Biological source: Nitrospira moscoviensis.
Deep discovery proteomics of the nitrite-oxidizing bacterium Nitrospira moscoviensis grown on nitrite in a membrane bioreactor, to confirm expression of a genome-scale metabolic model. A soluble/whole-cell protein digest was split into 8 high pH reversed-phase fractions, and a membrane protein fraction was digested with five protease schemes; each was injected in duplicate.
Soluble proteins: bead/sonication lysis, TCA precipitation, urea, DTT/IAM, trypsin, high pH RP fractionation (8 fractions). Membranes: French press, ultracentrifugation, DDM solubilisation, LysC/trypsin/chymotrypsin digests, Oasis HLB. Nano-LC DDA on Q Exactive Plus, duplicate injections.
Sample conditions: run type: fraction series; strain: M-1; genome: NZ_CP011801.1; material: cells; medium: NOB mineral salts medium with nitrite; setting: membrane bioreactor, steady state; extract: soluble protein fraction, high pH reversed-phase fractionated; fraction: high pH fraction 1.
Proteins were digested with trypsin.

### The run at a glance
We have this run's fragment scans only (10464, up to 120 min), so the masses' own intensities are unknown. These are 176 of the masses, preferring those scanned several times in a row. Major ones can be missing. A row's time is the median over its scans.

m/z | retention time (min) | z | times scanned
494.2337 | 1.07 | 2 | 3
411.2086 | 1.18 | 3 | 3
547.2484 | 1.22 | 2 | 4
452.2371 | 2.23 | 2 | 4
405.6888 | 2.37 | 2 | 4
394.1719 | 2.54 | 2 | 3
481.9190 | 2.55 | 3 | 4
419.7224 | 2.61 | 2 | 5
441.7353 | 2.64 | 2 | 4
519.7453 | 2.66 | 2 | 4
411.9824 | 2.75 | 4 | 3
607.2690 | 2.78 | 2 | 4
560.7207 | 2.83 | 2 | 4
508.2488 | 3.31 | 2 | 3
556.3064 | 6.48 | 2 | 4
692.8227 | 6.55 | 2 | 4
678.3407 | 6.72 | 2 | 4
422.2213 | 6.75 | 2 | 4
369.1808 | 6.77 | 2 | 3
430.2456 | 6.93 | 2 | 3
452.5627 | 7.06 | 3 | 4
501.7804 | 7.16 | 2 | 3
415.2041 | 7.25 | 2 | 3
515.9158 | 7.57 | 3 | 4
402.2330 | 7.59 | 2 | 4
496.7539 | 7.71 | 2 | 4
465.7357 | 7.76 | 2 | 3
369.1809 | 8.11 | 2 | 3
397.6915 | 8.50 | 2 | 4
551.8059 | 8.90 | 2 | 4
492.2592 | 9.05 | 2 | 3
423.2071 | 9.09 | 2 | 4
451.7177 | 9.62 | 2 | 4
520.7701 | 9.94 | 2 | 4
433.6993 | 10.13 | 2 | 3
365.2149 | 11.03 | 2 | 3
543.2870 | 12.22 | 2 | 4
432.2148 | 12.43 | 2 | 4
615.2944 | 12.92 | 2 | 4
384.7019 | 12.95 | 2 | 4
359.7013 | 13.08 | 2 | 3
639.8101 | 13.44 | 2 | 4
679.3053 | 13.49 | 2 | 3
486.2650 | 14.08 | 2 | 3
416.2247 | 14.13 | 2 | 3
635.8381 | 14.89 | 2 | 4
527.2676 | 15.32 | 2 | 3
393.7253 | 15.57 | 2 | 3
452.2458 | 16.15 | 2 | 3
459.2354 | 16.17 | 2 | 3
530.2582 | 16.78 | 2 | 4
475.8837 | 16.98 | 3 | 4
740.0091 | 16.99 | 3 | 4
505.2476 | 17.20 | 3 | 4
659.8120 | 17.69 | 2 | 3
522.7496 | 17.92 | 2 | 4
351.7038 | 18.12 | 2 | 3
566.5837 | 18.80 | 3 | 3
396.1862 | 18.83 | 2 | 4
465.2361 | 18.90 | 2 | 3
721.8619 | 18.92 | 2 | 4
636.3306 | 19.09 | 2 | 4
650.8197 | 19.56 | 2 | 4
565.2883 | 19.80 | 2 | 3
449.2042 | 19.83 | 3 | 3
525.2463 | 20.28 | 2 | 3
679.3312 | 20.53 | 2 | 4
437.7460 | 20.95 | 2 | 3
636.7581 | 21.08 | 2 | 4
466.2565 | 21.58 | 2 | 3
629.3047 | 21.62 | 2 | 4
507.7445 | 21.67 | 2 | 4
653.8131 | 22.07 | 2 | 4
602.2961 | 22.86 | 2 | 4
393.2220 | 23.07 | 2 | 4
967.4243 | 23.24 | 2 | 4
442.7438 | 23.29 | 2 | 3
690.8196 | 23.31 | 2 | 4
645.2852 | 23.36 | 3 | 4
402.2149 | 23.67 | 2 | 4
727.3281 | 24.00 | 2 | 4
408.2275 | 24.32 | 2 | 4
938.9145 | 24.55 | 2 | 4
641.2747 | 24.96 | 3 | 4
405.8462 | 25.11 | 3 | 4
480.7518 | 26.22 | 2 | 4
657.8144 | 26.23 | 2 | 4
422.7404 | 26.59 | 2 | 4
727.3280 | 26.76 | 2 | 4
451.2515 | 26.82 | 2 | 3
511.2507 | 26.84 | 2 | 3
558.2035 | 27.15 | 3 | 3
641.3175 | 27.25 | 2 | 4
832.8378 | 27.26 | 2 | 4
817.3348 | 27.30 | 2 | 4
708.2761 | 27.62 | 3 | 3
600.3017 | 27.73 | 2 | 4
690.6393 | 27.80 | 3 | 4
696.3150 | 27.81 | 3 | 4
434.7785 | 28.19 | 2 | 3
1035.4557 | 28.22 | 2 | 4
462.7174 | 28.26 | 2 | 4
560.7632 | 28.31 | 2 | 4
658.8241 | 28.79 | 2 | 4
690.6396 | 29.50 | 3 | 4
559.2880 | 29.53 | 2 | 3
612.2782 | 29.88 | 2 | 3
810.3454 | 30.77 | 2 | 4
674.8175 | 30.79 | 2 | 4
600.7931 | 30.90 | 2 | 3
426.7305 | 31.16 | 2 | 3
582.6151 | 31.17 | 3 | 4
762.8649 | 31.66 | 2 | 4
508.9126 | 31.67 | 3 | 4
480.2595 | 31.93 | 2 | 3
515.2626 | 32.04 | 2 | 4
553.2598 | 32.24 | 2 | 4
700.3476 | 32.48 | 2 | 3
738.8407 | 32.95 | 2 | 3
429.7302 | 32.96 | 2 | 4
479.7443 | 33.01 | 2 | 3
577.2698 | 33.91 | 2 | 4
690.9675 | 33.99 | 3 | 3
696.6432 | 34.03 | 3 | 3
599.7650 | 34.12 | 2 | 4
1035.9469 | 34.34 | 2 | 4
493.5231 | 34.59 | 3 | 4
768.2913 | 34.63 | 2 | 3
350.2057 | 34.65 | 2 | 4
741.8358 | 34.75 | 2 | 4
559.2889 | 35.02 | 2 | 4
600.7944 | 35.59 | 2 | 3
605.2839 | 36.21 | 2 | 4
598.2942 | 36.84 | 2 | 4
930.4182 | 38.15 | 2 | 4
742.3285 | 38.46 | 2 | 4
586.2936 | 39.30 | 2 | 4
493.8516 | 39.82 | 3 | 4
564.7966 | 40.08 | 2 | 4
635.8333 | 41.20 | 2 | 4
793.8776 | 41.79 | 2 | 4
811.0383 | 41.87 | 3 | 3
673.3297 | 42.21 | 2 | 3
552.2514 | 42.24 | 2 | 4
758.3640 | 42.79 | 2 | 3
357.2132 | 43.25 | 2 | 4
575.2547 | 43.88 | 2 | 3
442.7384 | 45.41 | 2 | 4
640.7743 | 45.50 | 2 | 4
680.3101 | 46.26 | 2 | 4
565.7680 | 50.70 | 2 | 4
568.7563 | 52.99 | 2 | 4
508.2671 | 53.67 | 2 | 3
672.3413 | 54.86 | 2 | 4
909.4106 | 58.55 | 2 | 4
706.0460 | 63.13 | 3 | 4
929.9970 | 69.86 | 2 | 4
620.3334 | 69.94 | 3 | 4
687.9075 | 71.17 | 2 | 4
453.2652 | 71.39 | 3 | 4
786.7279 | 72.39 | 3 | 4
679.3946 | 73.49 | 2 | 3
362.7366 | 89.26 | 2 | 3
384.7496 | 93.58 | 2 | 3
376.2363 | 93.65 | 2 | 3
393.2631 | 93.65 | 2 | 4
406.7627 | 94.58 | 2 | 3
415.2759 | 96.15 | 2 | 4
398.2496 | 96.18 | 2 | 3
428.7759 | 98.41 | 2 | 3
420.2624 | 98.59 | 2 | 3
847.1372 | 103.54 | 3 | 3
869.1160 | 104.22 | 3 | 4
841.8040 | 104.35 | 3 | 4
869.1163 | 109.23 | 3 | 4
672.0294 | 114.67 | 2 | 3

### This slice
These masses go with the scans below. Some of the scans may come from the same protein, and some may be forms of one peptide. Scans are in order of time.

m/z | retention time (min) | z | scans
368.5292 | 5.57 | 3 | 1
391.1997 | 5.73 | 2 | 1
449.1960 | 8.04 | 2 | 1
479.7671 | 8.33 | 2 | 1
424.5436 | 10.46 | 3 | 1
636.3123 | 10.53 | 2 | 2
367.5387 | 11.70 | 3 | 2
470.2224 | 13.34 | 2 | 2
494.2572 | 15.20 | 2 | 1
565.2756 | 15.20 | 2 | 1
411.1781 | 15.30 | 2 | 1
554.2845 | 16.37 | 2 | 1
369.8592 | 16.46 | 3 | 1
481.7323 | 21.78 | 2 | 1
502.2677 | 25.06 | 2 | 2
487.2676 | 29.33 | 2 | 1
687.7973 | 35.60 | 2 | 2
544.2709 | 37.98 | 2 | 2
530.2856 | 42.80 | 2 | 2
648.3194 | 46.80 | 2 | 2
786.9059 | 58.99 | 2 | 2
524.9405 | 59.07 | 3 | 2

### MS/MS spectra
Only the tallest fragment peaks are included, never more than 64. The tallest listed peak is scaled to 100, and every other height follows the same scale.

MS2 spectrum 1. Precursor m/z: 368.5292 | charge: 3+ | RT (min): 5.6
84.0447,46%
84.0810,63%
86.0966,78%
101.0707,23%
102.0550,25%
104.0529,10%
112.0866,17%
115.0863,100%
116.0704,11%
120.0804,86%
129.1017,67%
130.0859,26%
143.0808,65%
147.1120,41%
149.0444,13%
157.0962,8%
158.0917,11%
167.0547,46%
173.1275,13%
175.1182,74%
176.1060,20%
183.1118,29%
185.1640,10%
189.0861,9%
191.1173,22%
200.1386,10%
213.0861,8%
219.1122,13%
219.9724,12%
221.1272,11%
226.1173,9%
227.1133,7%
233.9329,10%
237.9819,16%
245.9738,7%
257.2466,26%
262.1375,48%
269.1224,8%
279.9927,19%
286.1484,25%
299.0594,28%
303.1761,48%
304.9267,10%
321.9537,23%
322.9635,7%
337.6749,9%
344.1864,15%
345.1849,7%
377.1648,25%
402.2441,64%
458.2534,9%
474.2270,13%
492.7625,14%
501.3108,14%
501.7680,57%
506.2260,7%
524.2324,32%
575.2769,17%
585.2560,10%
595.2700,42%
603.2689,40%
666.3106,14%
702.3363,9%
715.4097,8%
Peak identities: 84.0447 immonium E-H2O, 101.0707 immonium Q, 102.0550 immonium E, 112.0866 immonium R-NH3, 158.0917 y1-NH3, 175.1182 y1, 189.0861 b2, 286.1484 y2-NH3, 303.1761 y2, 345.1849 b3, 402.2441 y3, 458.2534 y7^2+, 474.2270 b4, 492.7625 y8-H2O^2+, 501.3108 y4, 501.7680 y8^2+, 575.2769 a5, 585.2560 b5-H2O, 603.2689 b5, 702.3363 b6
Candidates:
  TSREEVVQR (99%)
Source protein: YcfA family protein (NITMOv2_3350, A0A0K2GGJ1)
Likely also present: AAAFDDK (2+, m/z 369.18): 143.0808 b2, 147.1120 y1, 262.1375 y2, 377.1648 y3, 524.2324 y4, 595.2700 y5, 666.3106 y6

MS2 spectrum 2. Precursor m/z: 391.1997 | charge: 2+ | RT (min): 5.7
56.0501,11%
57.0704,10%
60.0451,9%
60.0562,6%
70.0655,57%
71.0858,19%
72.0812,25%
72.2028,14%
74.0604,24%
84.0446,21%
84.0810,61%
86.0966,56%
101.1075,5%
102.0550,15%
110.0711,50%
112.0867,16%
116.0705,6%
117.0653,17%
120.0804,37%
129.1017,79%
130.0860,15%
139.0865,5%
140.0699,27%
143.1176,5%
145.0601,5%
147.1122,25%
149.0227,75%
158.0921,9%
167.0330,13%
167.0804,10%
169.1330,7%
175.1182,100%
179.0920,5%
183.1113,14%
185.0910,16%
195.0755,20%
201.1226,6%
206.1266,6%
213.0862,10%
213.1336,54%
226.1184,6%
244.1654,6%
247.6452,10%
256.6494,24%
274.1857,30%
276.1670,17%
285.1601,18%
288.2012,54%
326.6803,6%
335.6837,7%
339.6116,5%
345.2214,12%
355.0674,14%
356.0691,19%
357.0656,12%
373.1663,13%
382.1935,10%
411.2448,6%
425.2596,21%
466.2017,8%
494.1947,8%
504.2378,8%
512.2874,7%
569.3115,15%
Peak identities: 60.0451 immonium S, 74.0604 immonium T, 84.0446 a1, 86.0966 immonium L/I, 110.0711 immonium H, 112.0867 immonium R-NH3, 158.0921 y1-NH3, 175.1182 y1, 185.0910 a2, 195.0755 b2-H2O, 213.0862 b2, 247.6452 y4-H2O^2+, 256.6494 y4^2+, 285.1601 y5^2+, 288.2012 y2, 326.6803 y6-H2O^2+, 335.6837 y6^2+, 382.1935 prec-H2O^2+, 425.2596 y3, 466.2017 a5, 494.1947 b5, 512.2874 y4, 569.3115 y5
Candidates:
  [Gln->pyro-Glu]-QTGSHLR (95%)
Source protein: YcfA family protein (NITMOv2_3350, A0A0K2GGJ1)

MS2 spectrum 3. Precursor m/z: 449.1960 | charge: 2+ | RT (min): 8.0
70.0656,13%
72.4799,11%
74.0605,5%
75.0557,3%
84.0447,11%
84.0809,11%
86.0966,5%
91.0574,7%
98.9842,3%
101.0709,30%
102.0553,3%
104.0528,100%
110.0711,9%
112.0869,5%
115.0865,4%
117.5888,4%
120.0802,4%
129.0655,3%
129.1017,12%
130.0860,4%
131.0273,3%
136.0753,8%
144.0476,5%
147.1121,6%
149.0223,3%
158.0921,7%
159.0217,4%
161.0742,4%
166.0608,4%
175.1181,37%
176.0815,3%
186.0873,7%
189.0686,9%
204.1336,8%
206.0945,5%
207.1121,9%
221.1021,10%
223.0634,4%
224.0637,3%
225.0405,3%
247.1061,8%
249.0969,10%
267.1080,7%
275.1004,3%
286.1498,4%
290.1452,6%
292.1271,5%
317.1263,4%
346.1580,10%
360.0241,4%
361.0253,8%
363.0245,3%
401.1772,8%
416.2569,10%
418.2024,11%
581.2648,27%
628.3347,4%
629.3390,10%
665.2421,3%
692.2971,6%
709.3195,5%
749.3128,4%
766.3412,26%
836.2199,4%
Peak identities: 84.0447 immonium Q-NH3, 101.0709 immonium Q, 104.0528 immonium M, 112.0869 immonium R-NH3, 136.0753 immonium Y, 158.0921 y1-NH3, 161.0742 a2, 175.1181 y1, 186.0873 internal GQ, 189.0686 b2, 290.1452 y2, 292.1271 internal QY, 317.1263 b3, 346.1580 y5-H2O^2+, 401.1772 y3-NH3, 418.2024 y3, 581.2648 y4, 692.2971 y5-NH3, 709.3195 y5, 749.3128 y6-NH3, 766.3412 y6
Candidates:
  MGQYQDR (99%)
Source protein: Methionine--tRNA ligase (metG, A0A0K2GGT8)

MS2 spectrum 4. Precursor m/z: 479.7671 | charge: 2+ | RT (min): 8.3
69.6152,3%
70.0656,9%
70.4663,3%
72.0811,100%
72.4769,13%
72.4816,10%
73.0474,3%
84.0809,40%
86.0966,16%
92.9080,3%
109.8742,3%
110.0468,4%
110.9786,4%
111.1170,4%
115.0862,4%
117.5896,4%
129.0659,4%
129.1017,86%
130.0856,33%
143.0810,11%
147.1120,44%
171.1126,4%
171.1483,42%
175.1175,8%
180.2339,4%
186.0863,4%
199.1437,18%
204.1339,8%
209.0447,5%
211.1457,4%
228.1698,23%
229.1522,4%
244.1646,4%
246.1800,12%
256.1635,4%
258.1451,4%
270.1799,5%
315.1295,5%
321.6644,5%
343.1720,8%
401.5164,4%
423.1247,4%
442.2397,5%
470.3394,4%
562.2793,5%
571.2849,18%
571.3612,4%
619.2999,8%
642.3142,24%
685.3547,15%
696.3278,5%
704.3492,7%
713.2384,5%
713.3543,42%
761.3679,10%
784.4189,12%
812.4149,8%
Peak identities: 72.0811 immonium V, 84.0809 immonium K-NH3, 115.0862 internal AA-CO, 129.1017 y1-H2O, 130.0856 y1-NH3, 143.0810 internal AA, 147.1120 y1, 171.1126 internal AV, 228.1698 y2-H2O, 229.1522 y2-NH3, 246.1800 y2, 321.6644 b6^2+, 343.1720 b3, 442.2397 b4, 571.2849 b5, 642.3142 b6, 685.3547 a7, 696.3278 b7-NH3, 713.3543 b7, 784.4189 y8-H2O, 812.4149 b8
Candidates:
  RADVEAAVK (90%)
Source protein: Gas vesicle protein (NITMOv2_3948, A0A0K2GH95)

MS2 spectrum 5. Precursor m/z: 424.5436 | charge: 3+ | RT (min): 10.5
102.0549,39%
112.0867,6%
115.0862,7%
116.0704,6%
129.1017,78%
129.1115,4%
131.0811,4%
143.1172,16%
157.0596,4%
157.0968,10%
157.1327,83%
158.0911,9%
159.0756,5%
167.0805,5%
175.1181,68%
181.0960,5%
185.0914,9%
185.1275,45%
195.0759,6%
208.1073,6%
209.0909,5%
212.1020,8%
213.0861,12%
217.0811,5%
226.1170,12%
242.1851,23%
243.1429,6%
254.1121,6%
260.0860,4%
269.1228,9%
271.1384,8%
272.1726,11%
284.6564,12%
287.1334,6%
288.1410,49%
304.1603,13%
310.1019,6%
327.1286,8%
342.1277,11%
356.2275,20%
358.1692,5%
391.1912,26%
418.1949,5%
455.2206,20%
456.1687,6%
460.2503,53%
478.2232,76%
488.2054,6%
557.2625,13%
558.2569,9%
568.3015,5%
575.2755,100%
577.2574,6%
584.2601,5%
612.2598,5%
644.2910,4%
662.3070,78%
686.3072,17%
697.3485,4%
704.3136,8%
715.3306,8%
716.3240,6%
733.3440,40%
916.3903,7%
Peak identities: 102.0549 immonium E, 112.0867 immonium R-NH3, 129.1115 immonium R, 157.0968 internal PS-CO, 158.0911 y1-NH3, 167.0805 internal PS-H2O, 175.1181 y1, 185.0914 internal PS, 212.1020 internal NP, 213.0861 internal PD, 217.0811 internal SE, 242.1851 b2, 243.1429 internal KN, 284.6564 b5^2+, 287.1334 y2-NH3, 288.1410 y5^2+, 304.1603 y2, 327.1286 internal NPD, 342.1277 internal PDE, 356.2275 b3, 391.1912 y3, 455.2206 internal KNPD, 456.1687 internal NPDE, 478.2232 y4, 557.2625 y5-H2O, 568.3015 b5, 575.2755 y5, 686.3072 y6-H2O, 697.3485 b6, 704.3136 y6, 916.3903 y8
Candidates:
  LKNPDEPSSER (99%)
Source protein: Polyribonucleotide nucleotidyltransferase (pnp, A0A0K2GJQ2)

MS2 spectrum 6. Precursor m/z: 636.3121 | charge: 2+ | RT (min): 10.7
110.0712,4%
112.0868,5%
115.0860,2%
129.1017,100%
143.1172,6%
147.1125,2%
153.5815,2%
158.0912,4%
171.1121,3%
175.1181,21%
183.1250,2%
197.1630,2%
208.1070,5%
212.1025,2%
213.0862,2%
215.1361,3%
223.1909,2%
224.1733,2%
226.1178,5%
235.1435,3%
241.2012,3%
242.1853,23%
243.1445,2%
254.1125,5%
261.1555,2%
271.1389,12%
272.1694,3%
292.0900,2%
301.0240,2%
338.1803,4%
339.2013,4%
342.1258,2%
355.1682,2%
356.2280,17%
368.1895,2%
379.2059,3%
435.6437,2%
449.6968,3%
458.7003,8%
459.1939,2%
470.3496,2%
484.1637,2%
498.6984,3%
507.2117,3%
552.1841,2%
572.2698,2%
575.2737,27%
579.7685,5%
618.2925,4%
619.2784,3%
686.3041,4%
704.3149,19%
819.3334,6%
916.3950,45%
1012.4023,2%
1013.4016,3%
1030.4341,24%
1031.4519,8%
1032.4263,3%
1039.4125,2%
The same neutral mass as scan 5, in a different charge state and at about the same time. Shared peaks include that scan's b2, b3, y1, y5, y6 and y8.
Peak identities: 112.0868 immonium R-NH3, 158.0912 y1-NH3, 175.1181 y1, 212.1025 internal NP, 213.0862 internal PD, 224.1733 b2-H2O, 242.1853 b2, 243.1445 internal KN, 339.2013 b3-NH3, 342.1258 internal PDE, 356.2280 b3, 449.6968 y8-H2O^2+, 458.7003 y8^2+, 507.2117 y9-NH3^2+, 575.2737 y5, 579.7685 y10^2+, 686.3041 y6-H2O, 704.3149 y6, 819.3334 y7, 916.3950 y8, 1013.4016 y9-NH3, 1030.4341 y9
Candidates:
  LKNPDEPSSER (99%)
Source protein: Polyribonucleotide nucleotidyltransferase (pnp, A0A0K2GJQ2)

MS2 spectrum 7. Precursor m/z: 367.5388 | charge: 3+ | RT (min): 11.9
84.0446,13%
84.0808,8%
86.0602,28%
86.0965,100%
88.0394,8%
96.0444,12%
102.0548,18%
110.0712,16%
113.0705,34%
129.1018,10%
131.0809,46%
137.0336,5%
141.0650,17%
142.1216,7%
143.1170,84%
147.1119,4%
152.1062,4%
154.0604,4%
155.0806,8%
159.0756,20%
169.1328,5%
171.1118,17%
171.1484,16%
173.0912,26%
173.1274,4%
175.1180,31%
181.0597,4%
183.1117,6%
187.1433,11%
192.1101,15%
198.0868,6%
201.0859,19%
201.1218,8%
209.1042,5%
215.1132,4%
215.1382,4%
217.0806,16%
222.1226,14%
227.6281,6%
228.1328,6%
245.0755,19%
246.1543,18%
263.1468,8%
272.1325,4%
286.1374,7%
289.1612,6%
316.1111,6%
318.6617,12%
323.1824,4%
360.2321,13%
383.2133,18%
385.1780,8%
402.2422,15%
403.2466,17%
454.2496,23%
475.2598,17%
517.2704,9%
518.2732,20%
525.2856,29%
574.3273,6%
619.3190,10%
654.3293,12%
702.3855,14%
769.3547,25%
Peak identities: 84.0446 immonium E-H2O, 84.0808 immonium K-NH3, 102.0548 immonium E, 173.0912 a2, 175.1180 y1, 201.0859 b2, 323.1824 y6^2+, 360.2321 y3, 475.2598 y4, 574.3273 y5, 702.3855 y7
Candidates:
  AEVVGAVN[Deamidated]GKR (90%)
Source protein: Ribosome hibernation promoting factor (NITMOv2_1239, A0A0K2GAN6)

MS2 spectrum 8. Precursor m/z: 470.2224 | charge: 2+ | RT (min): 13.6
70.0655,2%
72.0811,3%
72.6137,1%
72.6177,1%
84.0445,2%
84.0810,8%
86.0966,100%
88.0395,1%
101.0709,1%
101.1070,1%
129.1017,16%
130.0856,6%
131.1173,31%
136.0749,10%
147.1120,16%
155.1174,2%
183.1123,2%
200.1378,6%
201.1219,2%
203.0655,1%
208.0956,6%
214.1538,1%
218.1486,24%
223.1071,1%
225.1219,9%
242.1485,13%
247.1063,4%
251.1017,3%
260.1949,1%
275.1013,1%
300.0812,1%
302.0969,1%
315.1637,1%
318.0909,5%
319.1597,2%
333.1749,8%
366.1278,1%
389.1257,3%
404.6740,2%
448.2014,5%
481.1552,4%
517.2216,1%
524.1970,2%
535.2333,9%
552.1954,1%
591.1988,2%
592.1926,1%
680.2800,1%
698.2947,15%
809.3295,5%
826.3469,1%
Peak identities: 84.0445 immonium Q-NH3, 84.0810 immonium K-NH3, 86.0966 immonium L/I, 88.0395 immonium D, 101.0709 immonium Q, 101.1070 immonium K, 129.1017 y1-H2O, 130.0856 y1-NH3, 136.0749 immonium Y, 147.1120 y1, 200.1378 y2-H2O, 201.1219 y2-NH3, 203.0655 internal SD, 214.1538 a2, 218.1486 y2, 223.1071 internal YS-CO, 225.1219 b2-NH3, 242.1485 b2, 251.1017 internal YS, 300.0812 internal SDD-H2O, 302.0969 internal DDA, 315.1637 y3-H2O, 318.0909 internal SDD, 333.1749 y3, 366.1278 internal YSD, 389.1257 internal SDDA, 404.6740 y7-H2O^2+, 448.2014 y4, 481.1552 internal YSDD, 517.2216 y5-H2O, 535.2333 y5, 680.2800 y6-H2O, 698.2947 y6, 809.3295 y7-NH3, 826.3469 y7
Candidates:
  LQYSDDAK (99%)
Source protein: Iron-sulfur cluster carrier protein (NITMOv2_0339, A0A0K2G844)

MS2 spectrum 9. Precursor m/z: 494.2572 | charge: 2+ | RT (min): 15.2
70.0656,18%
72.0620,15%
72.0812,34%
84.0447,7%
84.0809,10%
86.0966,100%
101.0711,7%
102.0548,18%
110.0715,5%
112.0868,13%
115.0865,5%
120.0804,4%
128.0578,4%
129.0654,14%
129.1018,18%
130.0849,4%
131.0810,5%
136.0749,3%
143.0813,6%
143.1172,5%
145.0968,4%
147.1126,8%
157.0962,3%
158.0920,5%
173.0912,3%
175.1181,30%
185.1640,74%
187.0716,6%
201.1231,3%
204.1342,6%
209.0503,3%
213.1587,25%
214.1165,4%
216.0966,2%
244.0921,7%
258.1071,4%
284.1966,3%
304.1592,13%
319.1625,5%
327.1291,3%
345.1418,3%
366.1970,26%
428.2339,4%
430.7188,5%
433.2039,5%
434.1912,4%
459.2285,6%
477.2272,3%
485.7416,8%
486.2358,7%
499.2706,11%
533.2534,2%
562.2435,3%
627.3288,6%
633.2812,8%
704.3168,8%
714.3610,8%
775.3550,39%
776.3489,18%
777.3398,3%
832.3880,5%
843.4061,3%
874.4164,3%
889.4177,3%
Peak identities: 72.0812 immonium V, 84.0447 immonium E-H2O, 86.0966 immonium L/I, 102.0548 immonium E, 112.0868 immonium R-NH3, 115.0865 internal AA-CO, 143.0813 internal AA, 158.0920 y1-NH3, 175.1181 y1, 185.1640 a2, 213.1587 b2, 214.1165 internal AAA, 284.1966 b3, 304.1592 y2, 433.2039 y3, 485.7416 prec-NH3^2+, 562.2435 y4, 633.2812 y5, 704.3168 y6, 775.3550 y7, 874.4164 y8
Candidates:
  IVAAAEEER (99%)
Source protein: Carbamoyltransferase (NITMOv2_3683, A0A0K2GGI8)

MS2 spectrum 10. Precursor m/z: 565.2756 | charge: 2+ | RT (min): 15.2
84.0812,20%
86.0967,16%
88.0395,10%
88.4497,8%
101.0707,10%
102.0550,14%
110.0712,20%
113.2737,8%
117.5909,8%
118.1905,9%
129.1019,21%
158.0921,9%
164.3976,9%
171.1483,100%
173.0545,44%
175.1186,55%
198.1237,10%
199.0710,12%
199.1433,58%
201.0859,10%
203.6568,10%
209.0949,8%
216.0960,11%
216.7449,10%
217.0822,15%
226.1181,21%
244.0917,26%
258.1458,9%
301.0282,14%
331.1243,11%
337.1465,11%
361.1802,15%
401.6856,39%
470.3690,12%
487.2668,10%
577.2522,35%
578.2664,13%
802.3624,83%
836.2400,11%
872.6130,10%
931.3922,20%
Peak identities: 88.0395 immonium D, 101.0707 immonium Q, 102.0550 immonium E, 158.0921 y1-NH3, 171.1483 a2, 175.1186 y1, 198.1237 internal PQ-CO, 199.0710 internal SE-H2O, 199.1433 b2, 201.0859 internal EA, 216.0960 internal QS, 217.0822 internal SE, 226.1181 internal PQ, 361.1802 y3, 401.6856 y7^2+, 577.2522 y5, 802.3624 y7
Candidates:
  VVEPQSEADR (98%)
Source protein: 6-phosphogluconolactonase (pgl, A0A0K2G6Y4)

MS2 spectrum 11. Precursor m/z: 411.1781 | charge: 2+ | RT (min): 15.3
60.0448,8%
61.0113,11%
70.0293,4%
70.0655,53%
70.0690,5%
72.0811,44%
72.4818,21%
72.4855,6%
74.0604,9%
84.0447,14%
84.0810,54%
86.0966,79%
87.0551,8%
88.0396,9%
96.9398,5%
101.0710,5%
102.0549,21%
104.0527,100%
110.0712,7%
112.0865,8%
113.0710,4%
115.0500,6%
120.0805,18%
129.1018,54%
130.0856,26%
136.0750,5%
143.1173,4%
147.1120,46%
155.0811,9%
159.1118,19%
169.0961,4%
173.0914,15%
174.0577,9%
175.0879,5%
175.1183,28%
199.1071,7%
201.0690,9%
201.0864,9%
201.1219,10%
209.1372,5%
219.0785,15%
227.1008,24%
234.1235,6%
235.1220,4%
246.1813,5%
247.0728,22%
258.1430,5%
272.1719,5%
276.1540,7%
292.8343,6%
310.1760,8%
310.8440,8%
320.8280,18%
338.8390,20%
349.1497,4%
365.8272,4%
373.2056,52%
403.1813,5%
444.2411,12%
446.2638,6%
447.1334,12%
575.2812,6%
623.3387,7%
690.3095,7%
Peak identities: 70.0655 immonium P, 84.0447 immonium E-H2O, 84.0810 immonium K-NH3, 88.0396 immonium D, 102.0549 immonium E, 104.0527 immonium M, 129.1018 y1-H2O, 130.0856 y1-NH3, 147.1120 y1, 219.0785 a2, 247.0728 b2, 258.1430 y2-H2O, 276.1540 y2, 373.2056 y3, 444.2411 y4, 575.2812 y5, 690.3095 y6
Candidates:
  MDMAPEK (99%)
Source protein: Iron-sulfur cluster carrier protein (NITMOv2_0339, A0A0K2G844)

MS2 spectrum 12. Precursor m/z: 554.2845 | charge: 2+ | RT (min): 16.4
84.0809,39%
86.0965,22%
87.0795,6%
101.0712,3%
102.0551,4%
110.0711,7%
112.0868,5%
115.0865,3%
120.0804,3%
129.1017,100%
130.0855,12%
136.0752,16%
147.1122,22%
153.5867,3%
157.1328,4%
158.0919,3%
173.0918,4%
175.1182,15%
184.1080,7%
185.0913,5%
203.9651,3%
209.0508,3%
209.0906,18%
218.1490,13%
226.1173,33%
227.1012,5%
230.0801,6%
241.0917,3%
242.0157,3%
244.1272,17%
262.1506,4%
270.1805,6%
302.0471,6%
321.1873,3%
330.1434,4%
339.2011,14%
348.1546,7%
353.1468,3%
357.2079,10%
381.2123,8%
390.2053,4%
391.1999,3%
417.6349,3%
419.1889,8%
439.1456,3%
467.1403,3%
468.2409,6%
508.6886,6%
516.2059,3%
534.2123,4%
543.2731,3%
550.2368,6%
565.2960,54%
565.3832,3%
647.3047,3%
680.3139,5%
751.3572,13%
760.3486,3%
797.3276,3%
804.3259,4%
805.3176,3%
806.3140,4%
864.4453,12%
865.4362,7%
Peak identities: 84.0809 immonium K-NH3, 86.0965 immonium L/I, 129.1017 y1-H2O, 130.0855 y1-NH3, 136.0752 immonium Y, 147.1122 y1, 185.0913 internal PS, 218.1490 y2, 226.1173 b2-H2O, 227.1012 b2-NH3, 244.1272 b2, 330.1434 internal PSY-H2O, 339.2011 b3-H2O, 348.1546 internal PSY, 357.2079 b3, 381.2123 y3, 419.1889 internal PSYA, 468.2409 y4, 543.2731 b5, 565.2960 y5, 680.3139 y6, 751.3572 y7, 864.4453 y8
Candidates:
  DKLADPSYAK (99%)
Source protein: Adenylate kinase (adk, A0A0K2G9N7)

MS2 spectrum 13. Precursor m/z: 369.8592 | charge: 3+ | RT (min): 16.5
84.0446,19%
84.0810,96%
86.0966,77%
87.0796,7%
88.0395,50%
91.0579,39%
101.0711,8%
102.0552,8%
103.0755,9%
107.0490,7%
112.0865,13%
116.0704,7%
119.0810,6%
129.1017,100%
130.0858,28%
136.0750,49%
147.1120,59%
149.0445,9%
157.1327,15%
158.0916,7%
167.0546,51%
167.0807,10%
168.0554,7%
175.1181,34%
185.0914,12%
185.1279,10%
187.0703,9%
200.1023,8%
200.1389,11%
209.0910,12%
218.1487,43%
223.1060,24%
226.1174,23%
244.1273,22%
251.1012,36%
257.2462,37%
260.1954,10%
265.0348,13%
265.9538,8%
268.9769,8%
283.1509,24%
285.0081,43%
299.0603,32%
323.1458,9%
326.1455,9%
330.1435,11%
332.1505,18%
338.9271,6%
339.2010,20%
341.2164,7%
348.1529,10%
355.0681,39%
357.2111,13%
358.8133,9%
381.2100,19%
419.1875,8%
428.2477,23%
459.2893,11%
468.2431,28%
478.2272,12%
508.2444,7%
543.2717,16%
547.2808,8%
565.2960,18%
The same neutral mass as scan 12, at another charge and at about the same time. Shared peaks include scan 12's b2, b3, b5, y1, y2, y3, y4 and y5.
Peak identities: 84.0810 immonium K-NH3, 86.0966 immonium L/I, 88.0395 a1, 129.1017 y1-H2O, 130.0858 y1-NH3, 136.0750 immonium Y, 147.1120 y1, 200.1389 y2-H2O, 218.1487 y2, 226.1174 b2-H2O, 244.1273 b2, 283.1509 y5^2+, 330.1435 internal PSY-H2O, 332.1505 y6-NH3^2+, 339.2010 b3-H2O, 348.1529 internal PSY, 357.2111 b3, 381.2100 y3, 419.1875 internal PSYA, 428.2477 b4, 468.2431 y4, 543.2717 b5, 547.2808 y5-H2O, 565.2960 y5
Candidates:
  DKLADPSYAK (99%)
Source protein: Adenylate kinase (adk, A0A0K2G9N7)

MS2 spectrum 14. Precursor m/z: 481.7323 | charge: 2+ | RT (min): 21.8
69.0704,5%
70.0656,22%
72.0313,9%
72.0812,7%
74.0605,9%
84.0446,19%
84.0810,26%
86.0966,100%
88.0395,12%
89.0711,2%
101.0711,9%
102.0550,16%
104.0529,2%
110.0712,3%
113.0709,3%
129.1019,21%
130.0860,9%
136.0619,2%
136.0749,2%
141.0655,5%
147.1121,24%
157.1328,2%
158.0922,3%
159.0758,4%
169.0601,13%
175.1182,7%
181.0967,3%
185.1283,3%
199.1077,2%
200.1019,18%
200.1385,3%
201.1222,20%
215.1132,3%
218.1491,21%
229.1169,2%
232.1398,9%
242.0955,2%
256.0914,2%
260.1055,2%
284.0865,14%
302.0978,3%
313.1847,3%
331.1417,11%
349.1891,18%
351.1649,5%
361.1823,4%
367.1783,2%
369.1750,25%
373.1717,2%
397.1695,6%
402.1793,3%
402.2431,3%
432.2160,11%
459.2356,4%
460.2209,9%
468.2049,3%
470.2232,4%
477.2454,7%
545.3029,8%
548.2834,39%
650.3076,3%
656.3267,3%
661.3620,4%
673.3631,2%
Peak identities: 84.0446 immonium E-H2O, 84.0810 immonium K-NH3, 86.0966 immonium L/I, 88.0395 immonium D, 101.0711 immonium Q, 102.0550 a1, 104.0529 immonium M, 129.1019 y1-H2O, 130.0860 y1-NH3, 147.1121 y1, 157.1328 internal IA-CO, 159.0758 a2, 169.0601 b2-H2O, 185.1283 internal IA, 200.1019 internal AQ, 200.1385 y2-H2O, 201.1222 y2-NH3, 218.1491 y2, 229.1169 internal DI, 260.1055 internal QM, 284.0865 b3-H2O, 302.0978 b3, 313.1847 internal IAQ, 331.1417 internal AQM, 349.1891 y3, 397.1695 b4-H2O, 402.1793 internal AQMA, 459.2356 y4-H2O, 460.2209 y4-NH3, 468.2049 b5-H2O, 477.2454 y4, 548.2834 y5, 661.3620 y6
Candidates:
  EGDIAQMAK (99%)
Source protein: PepSY domain-containing protein (NITMOv2_3764, A0A0K2GGR9)
Likely also present: KDEPPTTQIAEGR (3+, m/z 481.25): 175.1182 y1, 232.1398 y2, 361.1823 y3, 373.1717 b3, 432.2160 y4, 470.2232 b4, 545.3029 y5, 673.3631 y6

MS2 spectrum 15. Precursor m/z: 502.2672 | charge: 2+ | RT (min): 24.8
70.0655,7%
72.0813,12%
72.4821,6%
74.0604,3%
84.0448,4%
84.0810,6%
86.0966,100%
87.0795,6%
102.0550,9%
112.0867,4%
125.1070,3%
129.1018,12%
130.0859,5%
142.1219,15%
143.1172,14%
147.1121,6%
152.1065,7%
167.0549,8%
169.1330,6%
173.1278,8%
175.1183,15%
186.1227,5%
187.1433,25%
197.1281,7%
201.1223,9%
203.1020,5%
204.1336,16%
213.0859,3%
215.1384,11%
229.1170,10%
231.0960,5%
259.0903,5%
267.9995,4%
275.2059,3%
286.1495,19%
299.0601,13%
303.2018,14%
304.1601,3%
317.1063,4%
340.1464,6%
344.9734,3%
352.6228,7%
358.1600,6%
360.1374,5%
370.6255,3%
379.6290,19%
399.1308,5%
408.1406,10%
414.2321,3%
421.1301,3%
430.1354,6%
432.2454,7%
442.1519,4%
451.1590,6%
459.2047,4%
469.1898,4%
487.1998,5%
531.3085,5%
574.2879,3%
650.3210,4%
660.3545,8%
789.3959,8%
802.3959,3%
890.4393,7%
Peak identities: 72.0813 immonium V, 74.0604 immonium T, 84.0448 immonium E-H2O, 84.0810 immonium K-NH3, 86.0966 immonium L/I, 102.0550 immonium E, 129.1018 y1-H2O, 130.0859 y1-NH3, 147.1121 y1, 186.1227 y2-H2O, 187.1433 a2, 197.1281 b2-H2O, 201.1223 internal EV-CO, 203.1020 internal TE-CO, 204.1336 y2, 213.0859 internal TE-H2O, 215.1384 b2, 229.1170 internal EV, 231.0960 internal TE, 259.0903 internal EE, 303.2018 y3, 340.1464 internal EEV-H2O, 358.1600 internal EEV, 360.1374 internal TEE, 414.2321 y4-H2O, 432.2454 y4, 459.2047 internal TEEV, 487.1998 internal EEVE, 531.3085 y5, 660.3545 y6, 789.3959 y7, 890.4393 y8
Candidates:
  LTEEVEVGK (99%)
Source protein: Polyribonucleotide nucleotidyltransferase (pnp, A0A0K2GJQ2)

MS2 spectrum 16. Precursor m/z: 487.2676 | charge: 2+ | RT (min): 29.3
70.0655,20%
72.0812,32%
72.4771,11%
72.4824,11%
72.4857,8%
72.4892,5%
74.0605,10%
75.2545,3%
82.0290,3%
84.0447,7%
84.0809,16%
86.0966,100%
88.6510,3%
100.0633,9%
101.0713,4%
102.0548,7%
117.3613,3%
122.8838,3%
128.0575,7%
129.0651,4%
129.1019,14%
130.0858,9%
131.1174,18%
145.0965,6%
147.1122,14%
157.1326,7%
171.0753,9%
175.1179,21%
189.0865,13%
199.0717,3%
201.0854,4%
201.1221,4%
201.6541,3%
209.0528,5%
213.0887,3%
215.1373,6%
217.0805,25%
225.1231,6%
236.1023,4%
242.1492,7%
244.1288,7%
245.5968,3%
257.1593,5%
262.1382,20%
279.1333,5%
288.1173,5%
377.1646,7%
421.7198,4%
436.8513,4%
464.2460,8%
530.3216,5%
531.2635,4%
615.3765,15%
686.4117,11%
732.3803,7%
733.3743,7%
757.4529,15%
Peak identities: 72.0812 immonium V, 74.0605 a1, 84.0447 immonium E-H2O, 86.0966 immonium L/I, 102.0548 immonium E, 175.1179 y1, 189.0865 a2, 199.0717 b2-H2O, 201.0854 internal AE, 217.0805 b2, 257.1593 y2-NH3, 288.1173 b3, 615.3765 y5, 686.4117 y6, 757.4529 y7
Candidates:
  TDAAEVIVR (95%)
Source protein: UDP-N-acetylglucosamine--N-acetylmuramyl-(pentapeptide) pyrophosphoryl-undecaprenol N-acetylglucosamine transferase (murG, A0A0K2G7X5)

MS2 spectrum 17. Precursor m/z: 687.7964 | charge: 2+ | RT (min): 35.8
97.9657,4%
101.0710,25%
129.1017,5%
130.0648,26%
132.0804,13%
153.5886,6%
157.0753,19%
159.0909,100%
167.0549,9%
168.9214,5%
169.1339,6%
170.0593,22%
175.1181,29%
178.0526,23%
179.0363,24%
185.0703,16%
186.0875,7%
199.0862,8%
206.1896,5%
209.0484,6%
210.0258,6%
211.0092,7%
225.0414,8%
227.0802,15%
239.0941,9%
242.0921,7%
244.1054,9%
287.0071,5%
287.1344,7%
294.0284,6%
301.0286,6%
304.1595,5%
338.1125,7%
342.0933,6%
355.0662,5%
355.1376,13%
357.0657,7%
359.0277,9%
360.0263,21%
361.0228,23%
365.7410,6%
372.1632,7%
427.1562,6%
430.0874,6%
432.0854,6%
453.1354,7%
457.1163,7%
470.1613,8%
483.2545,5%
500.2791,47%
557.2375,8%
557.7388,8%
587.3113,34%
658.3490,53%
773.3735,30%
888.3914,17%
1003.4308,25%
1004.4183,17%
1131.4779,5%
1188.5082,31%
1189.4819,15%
Peak identities: 101.0710 immonium Q, 159.0909 immonium W, 175.1181 y1, 186.0875 internal GQ, 244.1054 b2, 287.1344 y2-NH3, 304.1595 y2, 355.1376 b3-NH3, 372.1632 b3, 470.1613 b4-NH3, 483.2545 y4-NH3, 500.2791 y4, 557.2375 y10-H2O^2+, 557.7388 y10-NH3^2+, 587.3113 y5, 658.3490 y6, 773.3735 y7, 888.3914 y8, 1003.4308 y9, 1131.4779 y10, 1188.5082 y11
Candidates:
  WGQDDDASPVER (99%)
Source protein: Ribosome hibernation promoting factor (NITMOv2_1239, A0A0K2GAN6)

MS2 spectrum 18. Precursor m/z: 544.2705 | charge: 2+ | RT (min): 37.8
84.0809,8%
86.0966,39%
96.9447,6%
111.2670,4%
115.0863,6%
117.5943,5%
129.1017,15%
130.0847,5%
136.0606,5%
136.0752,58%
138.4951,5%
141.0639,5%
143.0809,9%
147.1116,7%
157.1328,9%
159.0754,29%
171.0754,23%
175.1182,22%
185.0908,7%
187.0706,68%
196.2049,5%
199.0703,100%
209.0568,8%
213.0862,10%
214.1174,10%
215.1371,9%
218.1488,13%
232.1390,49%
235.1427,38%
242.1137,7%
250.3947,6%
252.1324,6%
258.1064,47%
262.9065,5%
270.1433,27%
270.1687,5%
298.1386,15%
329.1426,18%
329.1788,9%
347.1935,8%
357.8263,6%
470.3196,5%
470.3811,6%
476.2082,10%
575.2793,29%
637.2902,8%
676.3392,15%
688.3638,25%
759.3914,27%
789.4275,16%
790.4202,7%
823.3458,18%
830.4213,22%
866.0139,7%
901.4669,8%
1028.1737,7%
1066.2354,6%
Peak identities: 86.0966 immonium L/I, 115.0863 internal AA-CO, 143.0809 internal AA, 159.0754 a2, 175.1182 y1, 187.0706 b2, 214.1174 internal AAA, 232.1390 y2, 258.1064 b3, 329.1426 b4, 476.2082 y4, 575.2793 y5, 688.3638 y6, 759.3914 y7, 830.4213 y8, 901.4669 y9
Candidates:
  DAAAALVEDGR (99%)
Source protein: Carbamoyltransferase (NITMOv2_3683, A0A0K2GGI8)

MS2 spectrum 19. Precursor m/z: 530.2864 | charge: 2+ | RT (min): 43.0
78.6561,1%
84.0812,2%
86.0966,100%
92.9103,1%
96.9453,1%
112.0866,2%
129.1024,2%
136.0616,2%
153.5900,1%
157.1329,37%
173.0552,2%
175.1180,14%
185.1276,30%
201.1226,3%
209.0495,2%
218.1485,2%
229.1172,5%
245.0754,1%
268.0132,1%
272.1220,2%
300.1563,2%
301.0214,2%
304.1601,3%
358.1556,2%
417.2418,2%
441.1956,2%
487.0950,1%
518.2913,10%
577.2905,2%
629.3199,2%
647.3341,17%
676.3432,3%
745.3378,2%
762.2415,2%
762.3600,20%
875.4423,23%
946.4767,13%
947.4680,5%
Peak identities: 86.0966 immonium L/I, 112.0866 immonium R-NH3, 157.1329 a2, 175.1180 y1, 185.1276 b2, 201.1226 internal LD-CO, 229.1172 internal LD, 245.0754 internal DE, 300.1563 internal ALD, 304.1601 y2, 417.2418 y3, 518.2913 y4, 629.3199 y5-H2O, 647.3341 y5, 745.3378 y6-NH3, 762.3600 y6, 875.4423 y7, 946.4767 y8
Candidates:
  IALDETIER (99%)
Source protein: Gas vesicle protein (NITMOv2_3948, A0A0K2GH95)

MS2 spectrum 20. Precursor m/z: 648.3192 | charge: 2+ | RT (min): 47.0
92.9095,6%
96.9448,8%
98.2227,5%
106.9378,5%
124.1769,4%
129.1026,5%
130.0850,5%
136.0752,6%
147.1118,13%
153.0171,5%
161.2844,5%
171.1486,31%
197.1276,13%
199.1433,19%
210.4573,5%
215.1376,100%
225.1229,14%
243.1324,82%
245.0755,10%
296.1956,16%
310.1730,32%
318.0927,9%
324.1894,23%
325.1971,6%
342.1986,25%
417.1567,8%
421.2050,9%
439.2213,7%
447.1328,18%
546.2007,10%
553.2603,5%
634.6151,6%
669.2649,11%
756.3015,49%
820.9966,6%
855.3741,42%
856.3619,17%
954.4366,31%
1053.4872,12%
Peak identities: 129.1026 y1-H2O, 130.0850 y1-NH3, 136.0752 immonium Y, 147.1118 y1, 171.1486 internal VV-CO, 199.1433 internal VV, 215.1376 a2, 225.1229 b2-H2O, 243.1324 b2, 245.0755 internal DE, 310.1730 y2, 318.0927 internal SDD, 324.1894 b3-H2O, 342.1986 b3, 417.1567 internal VSDD, 421.2050 y3-H2O, 439.2213 y3, 447.1328 internal SDDE, 669.2649 y5, 756.3015 y6, 855.3741 y7, 954.4366 y8, 1053.4872 y9
Candidates:
  ELVVVSDDEYK (99%)
Source protein: Nucleotide-binding protein NITMOv2_0611 (NITMOv2_0611, A0A0K2G8W6)

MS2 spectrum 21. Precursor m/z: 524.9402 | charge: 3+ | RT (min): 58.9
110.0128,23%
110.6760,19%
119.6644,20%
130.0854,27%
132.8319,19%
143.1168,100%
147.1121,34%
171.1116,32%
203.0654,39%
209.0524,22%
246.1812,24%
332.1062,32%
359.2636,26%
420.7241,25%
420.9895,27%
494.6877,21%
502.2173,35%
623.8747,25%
Peak identities: 130.0854 y1-NH3, 143.1168 a2, 147.1121 y1, 171.1116 b2, 203.0654 internal SD, 246.1812 y2, 332.1062 internal SDE, 359.2636 y3, 502.2173 b5
Candidates:
  AVSDEVAEGDQILVK (90%)
Source protein: Polyribonucleotide nucleotidyltransferase (pnp, A0A0K2GJQ2)

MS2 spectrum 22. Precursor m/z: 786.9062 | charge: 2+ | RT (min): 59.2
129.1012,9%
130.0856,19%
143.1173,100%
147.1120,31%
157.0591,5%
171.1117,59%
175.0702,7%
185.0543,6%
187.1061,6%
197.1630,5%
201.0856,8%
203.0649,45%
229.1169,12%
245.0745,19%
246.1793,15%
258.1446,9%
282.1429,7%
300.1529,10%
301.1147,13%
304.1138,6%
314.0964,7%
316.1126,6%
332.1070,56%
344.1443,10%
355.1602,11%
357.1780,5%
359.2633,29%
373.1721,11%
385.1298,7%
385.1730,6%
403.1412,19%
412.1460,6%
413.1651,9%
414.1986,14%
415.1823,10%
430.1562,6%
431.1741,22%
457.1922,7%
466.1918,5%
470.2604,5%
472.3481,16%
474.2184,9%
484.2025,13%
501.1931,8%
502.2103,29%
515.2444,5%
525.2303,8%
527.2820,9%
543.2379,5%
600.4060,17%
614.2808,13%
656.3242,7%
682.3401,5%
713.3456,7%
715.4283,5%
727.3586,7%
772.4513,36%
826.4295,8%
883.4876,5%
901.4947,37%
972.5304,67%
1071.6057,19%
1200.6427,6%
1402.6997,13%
The same neutral mass as scan 21, in a different charge state and at about the same time. Shared peaks include scan 21's b2, b5, y1, y2 and y3.
Peak identities: 129.1012 y1-H2O, 130.0856 y1-NH3, 143.1173 a2, 147.1120 y1, 171.1117 b2, 175.0702 internal SD-CO, 185.0543 internal SD-H2O, 187.1061 internal VS, 201.0856 internal AE, 203.0649 internal SD, 229.1169 internal EV, 245.0745 internal DE, 246.1793 y2, 258.1446 b3, 282.1429 internal EVA-H2O, 300.1529 internal EVA, 301.1147 internal GDQ, 314.0964 internal SDE-H2O, 332.1070 internal SDE, 344.1443 internal DEV, 355.1602 b4-H2O, 357.1780 internal DQI, 359.2633 y3, 373.1721 b4, 414.1986 internal GDQI, 415.1823 internal DEVA, 430.1562 internal EGDQ, 431.1741 internal VSDE, 470.2604 internal DQIL, 472.3481 y4, 474.2184 a5, 484.2025 b5-H2O, 502.2103 b5, 600.4060 y5, 715.4283 y6, 772.4513 y7, 883.4876 y8-H2O, 901.4947 y8, 972.5304 y9, 1071.6057 y10, 1200.6427 y11, 1402.6997 y13
Candidates:
  AVSDEVAEGDQILVK (99%)
Source protein: Polyribonucleotide nucleotidyltransferase (pnp, A0A0K2GJQ2)

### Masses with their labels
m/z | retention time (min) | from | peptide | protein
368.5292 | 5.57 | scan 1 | TSREEVVQR | YcfA family protein (A0A0K2GGJ1)
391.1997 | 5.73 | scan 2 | [Gln->pyro-Glu]-QTGSHLR | YcfA family protein (A0A0K2GGJ1)
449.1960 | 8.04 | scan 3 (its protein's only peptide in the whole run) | MGQYQDR | metG (rests on one peptide)
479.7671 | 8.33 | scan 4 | RADVEAAVK | Gas vesicle protein (A0A0K2GH95)
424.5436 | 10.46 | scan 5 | LKNPDEPSSER | pnp
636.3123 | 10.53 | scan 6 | LKNPDEPSSER | pnp
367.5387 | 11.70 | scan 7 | AEVVGAVN[Deamidated]GKR | Ribosome hibernation promoting factor (A0A0K2GAN6)
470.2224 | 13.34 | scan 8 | LQYSDDAK | Iron-sulfur cluster carrier protein (A0A0K2G844)
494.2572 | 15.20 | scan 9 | IVAAAEEER | Carbamoyltransferase (A0A0K2GGI8)
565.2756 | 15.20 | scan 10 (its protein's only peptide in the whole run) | VVEPQSEADR | pgl (rests on one peptide)
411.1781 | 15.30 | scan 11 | MDMAPEK | Iron-sulfur cluster carrier protein (A0A0K2G844)
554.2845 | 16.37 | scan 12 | DKLADPSYAK | adk
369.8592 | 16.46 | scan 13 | DKLADPSYAK | adk
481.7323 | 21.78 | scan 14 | EGDIAQMAK | PepSY domain-containing protein (A0A0K2GGR9)
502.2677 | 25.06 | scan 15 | LTEEVEVGK | pnp
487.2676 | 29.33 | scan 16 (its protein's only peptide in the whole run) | TDAAEVIVR | murG (rests on one peptide)
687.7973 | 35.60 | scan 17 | WGQDDDASPVER | Ribosome hibernation promoting factor (A0A0K2GAN6)
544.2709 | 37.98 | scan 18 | DAAAALVEDGR | Carbamoyltransferase (A0A0K2GGI8)
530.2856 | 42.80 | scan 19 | IALDETIER | Gas vesicle protein (A0A0K2GH95)
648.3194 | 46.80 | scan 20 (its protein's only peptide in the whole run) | ELVVVSDDEYK | Nucleotide-binding protein NITMOv2_0611 (A0A0K2G8W6) (rests on one peptide)
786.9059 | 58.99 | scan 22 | AVSDEVAEGDQILVK | pnp
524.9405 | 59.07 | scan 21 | AVSDEVAEGDQILVK | pnp

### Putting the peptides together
- Scans 1 and 2: 2 peptides of YcfA family protein (NITMOv2_3350, A0A0K2GGJ1). These scans cover residues 26-32 and 69-77 of its 80 residues.
- Scans 4 and 19: 2 peptides of Gas vesicle protein (NITMOv2_3948, A0A0K2GH95). These scans cover residues 63-71 and 80-88 of its 103 residues.
- Scans 5, 6, 15, 21 and 22: 3 peptides of Polyribonucleotide nucleotidyltransferase (pnp, A0A0K2GJQ2). These scans cover residues 279-289, 613-621 and 659-673 of its 705 residues.
- Scans 7 and 17: 2 peptides of Ribosome hibernation promoting factor (NITMOv2_1239, A0A0K2GAN6). These scans cover residues 50-60 and 113-124 of its 186 residues.
- Scans 8 and 11: 2 peptides of Iron-sulfur cluster carrier protein (NITMOv2_0339, A0A0K2G844). These scans cover residues 1-7 and 16-23 of its 308 residues.
- Scans 9 and 18: 2 peptides of Carbamoyltransferase (NITMOv2_3683, A0A0K2GGI8). These scans cover residues 11-30 of its 575 residues.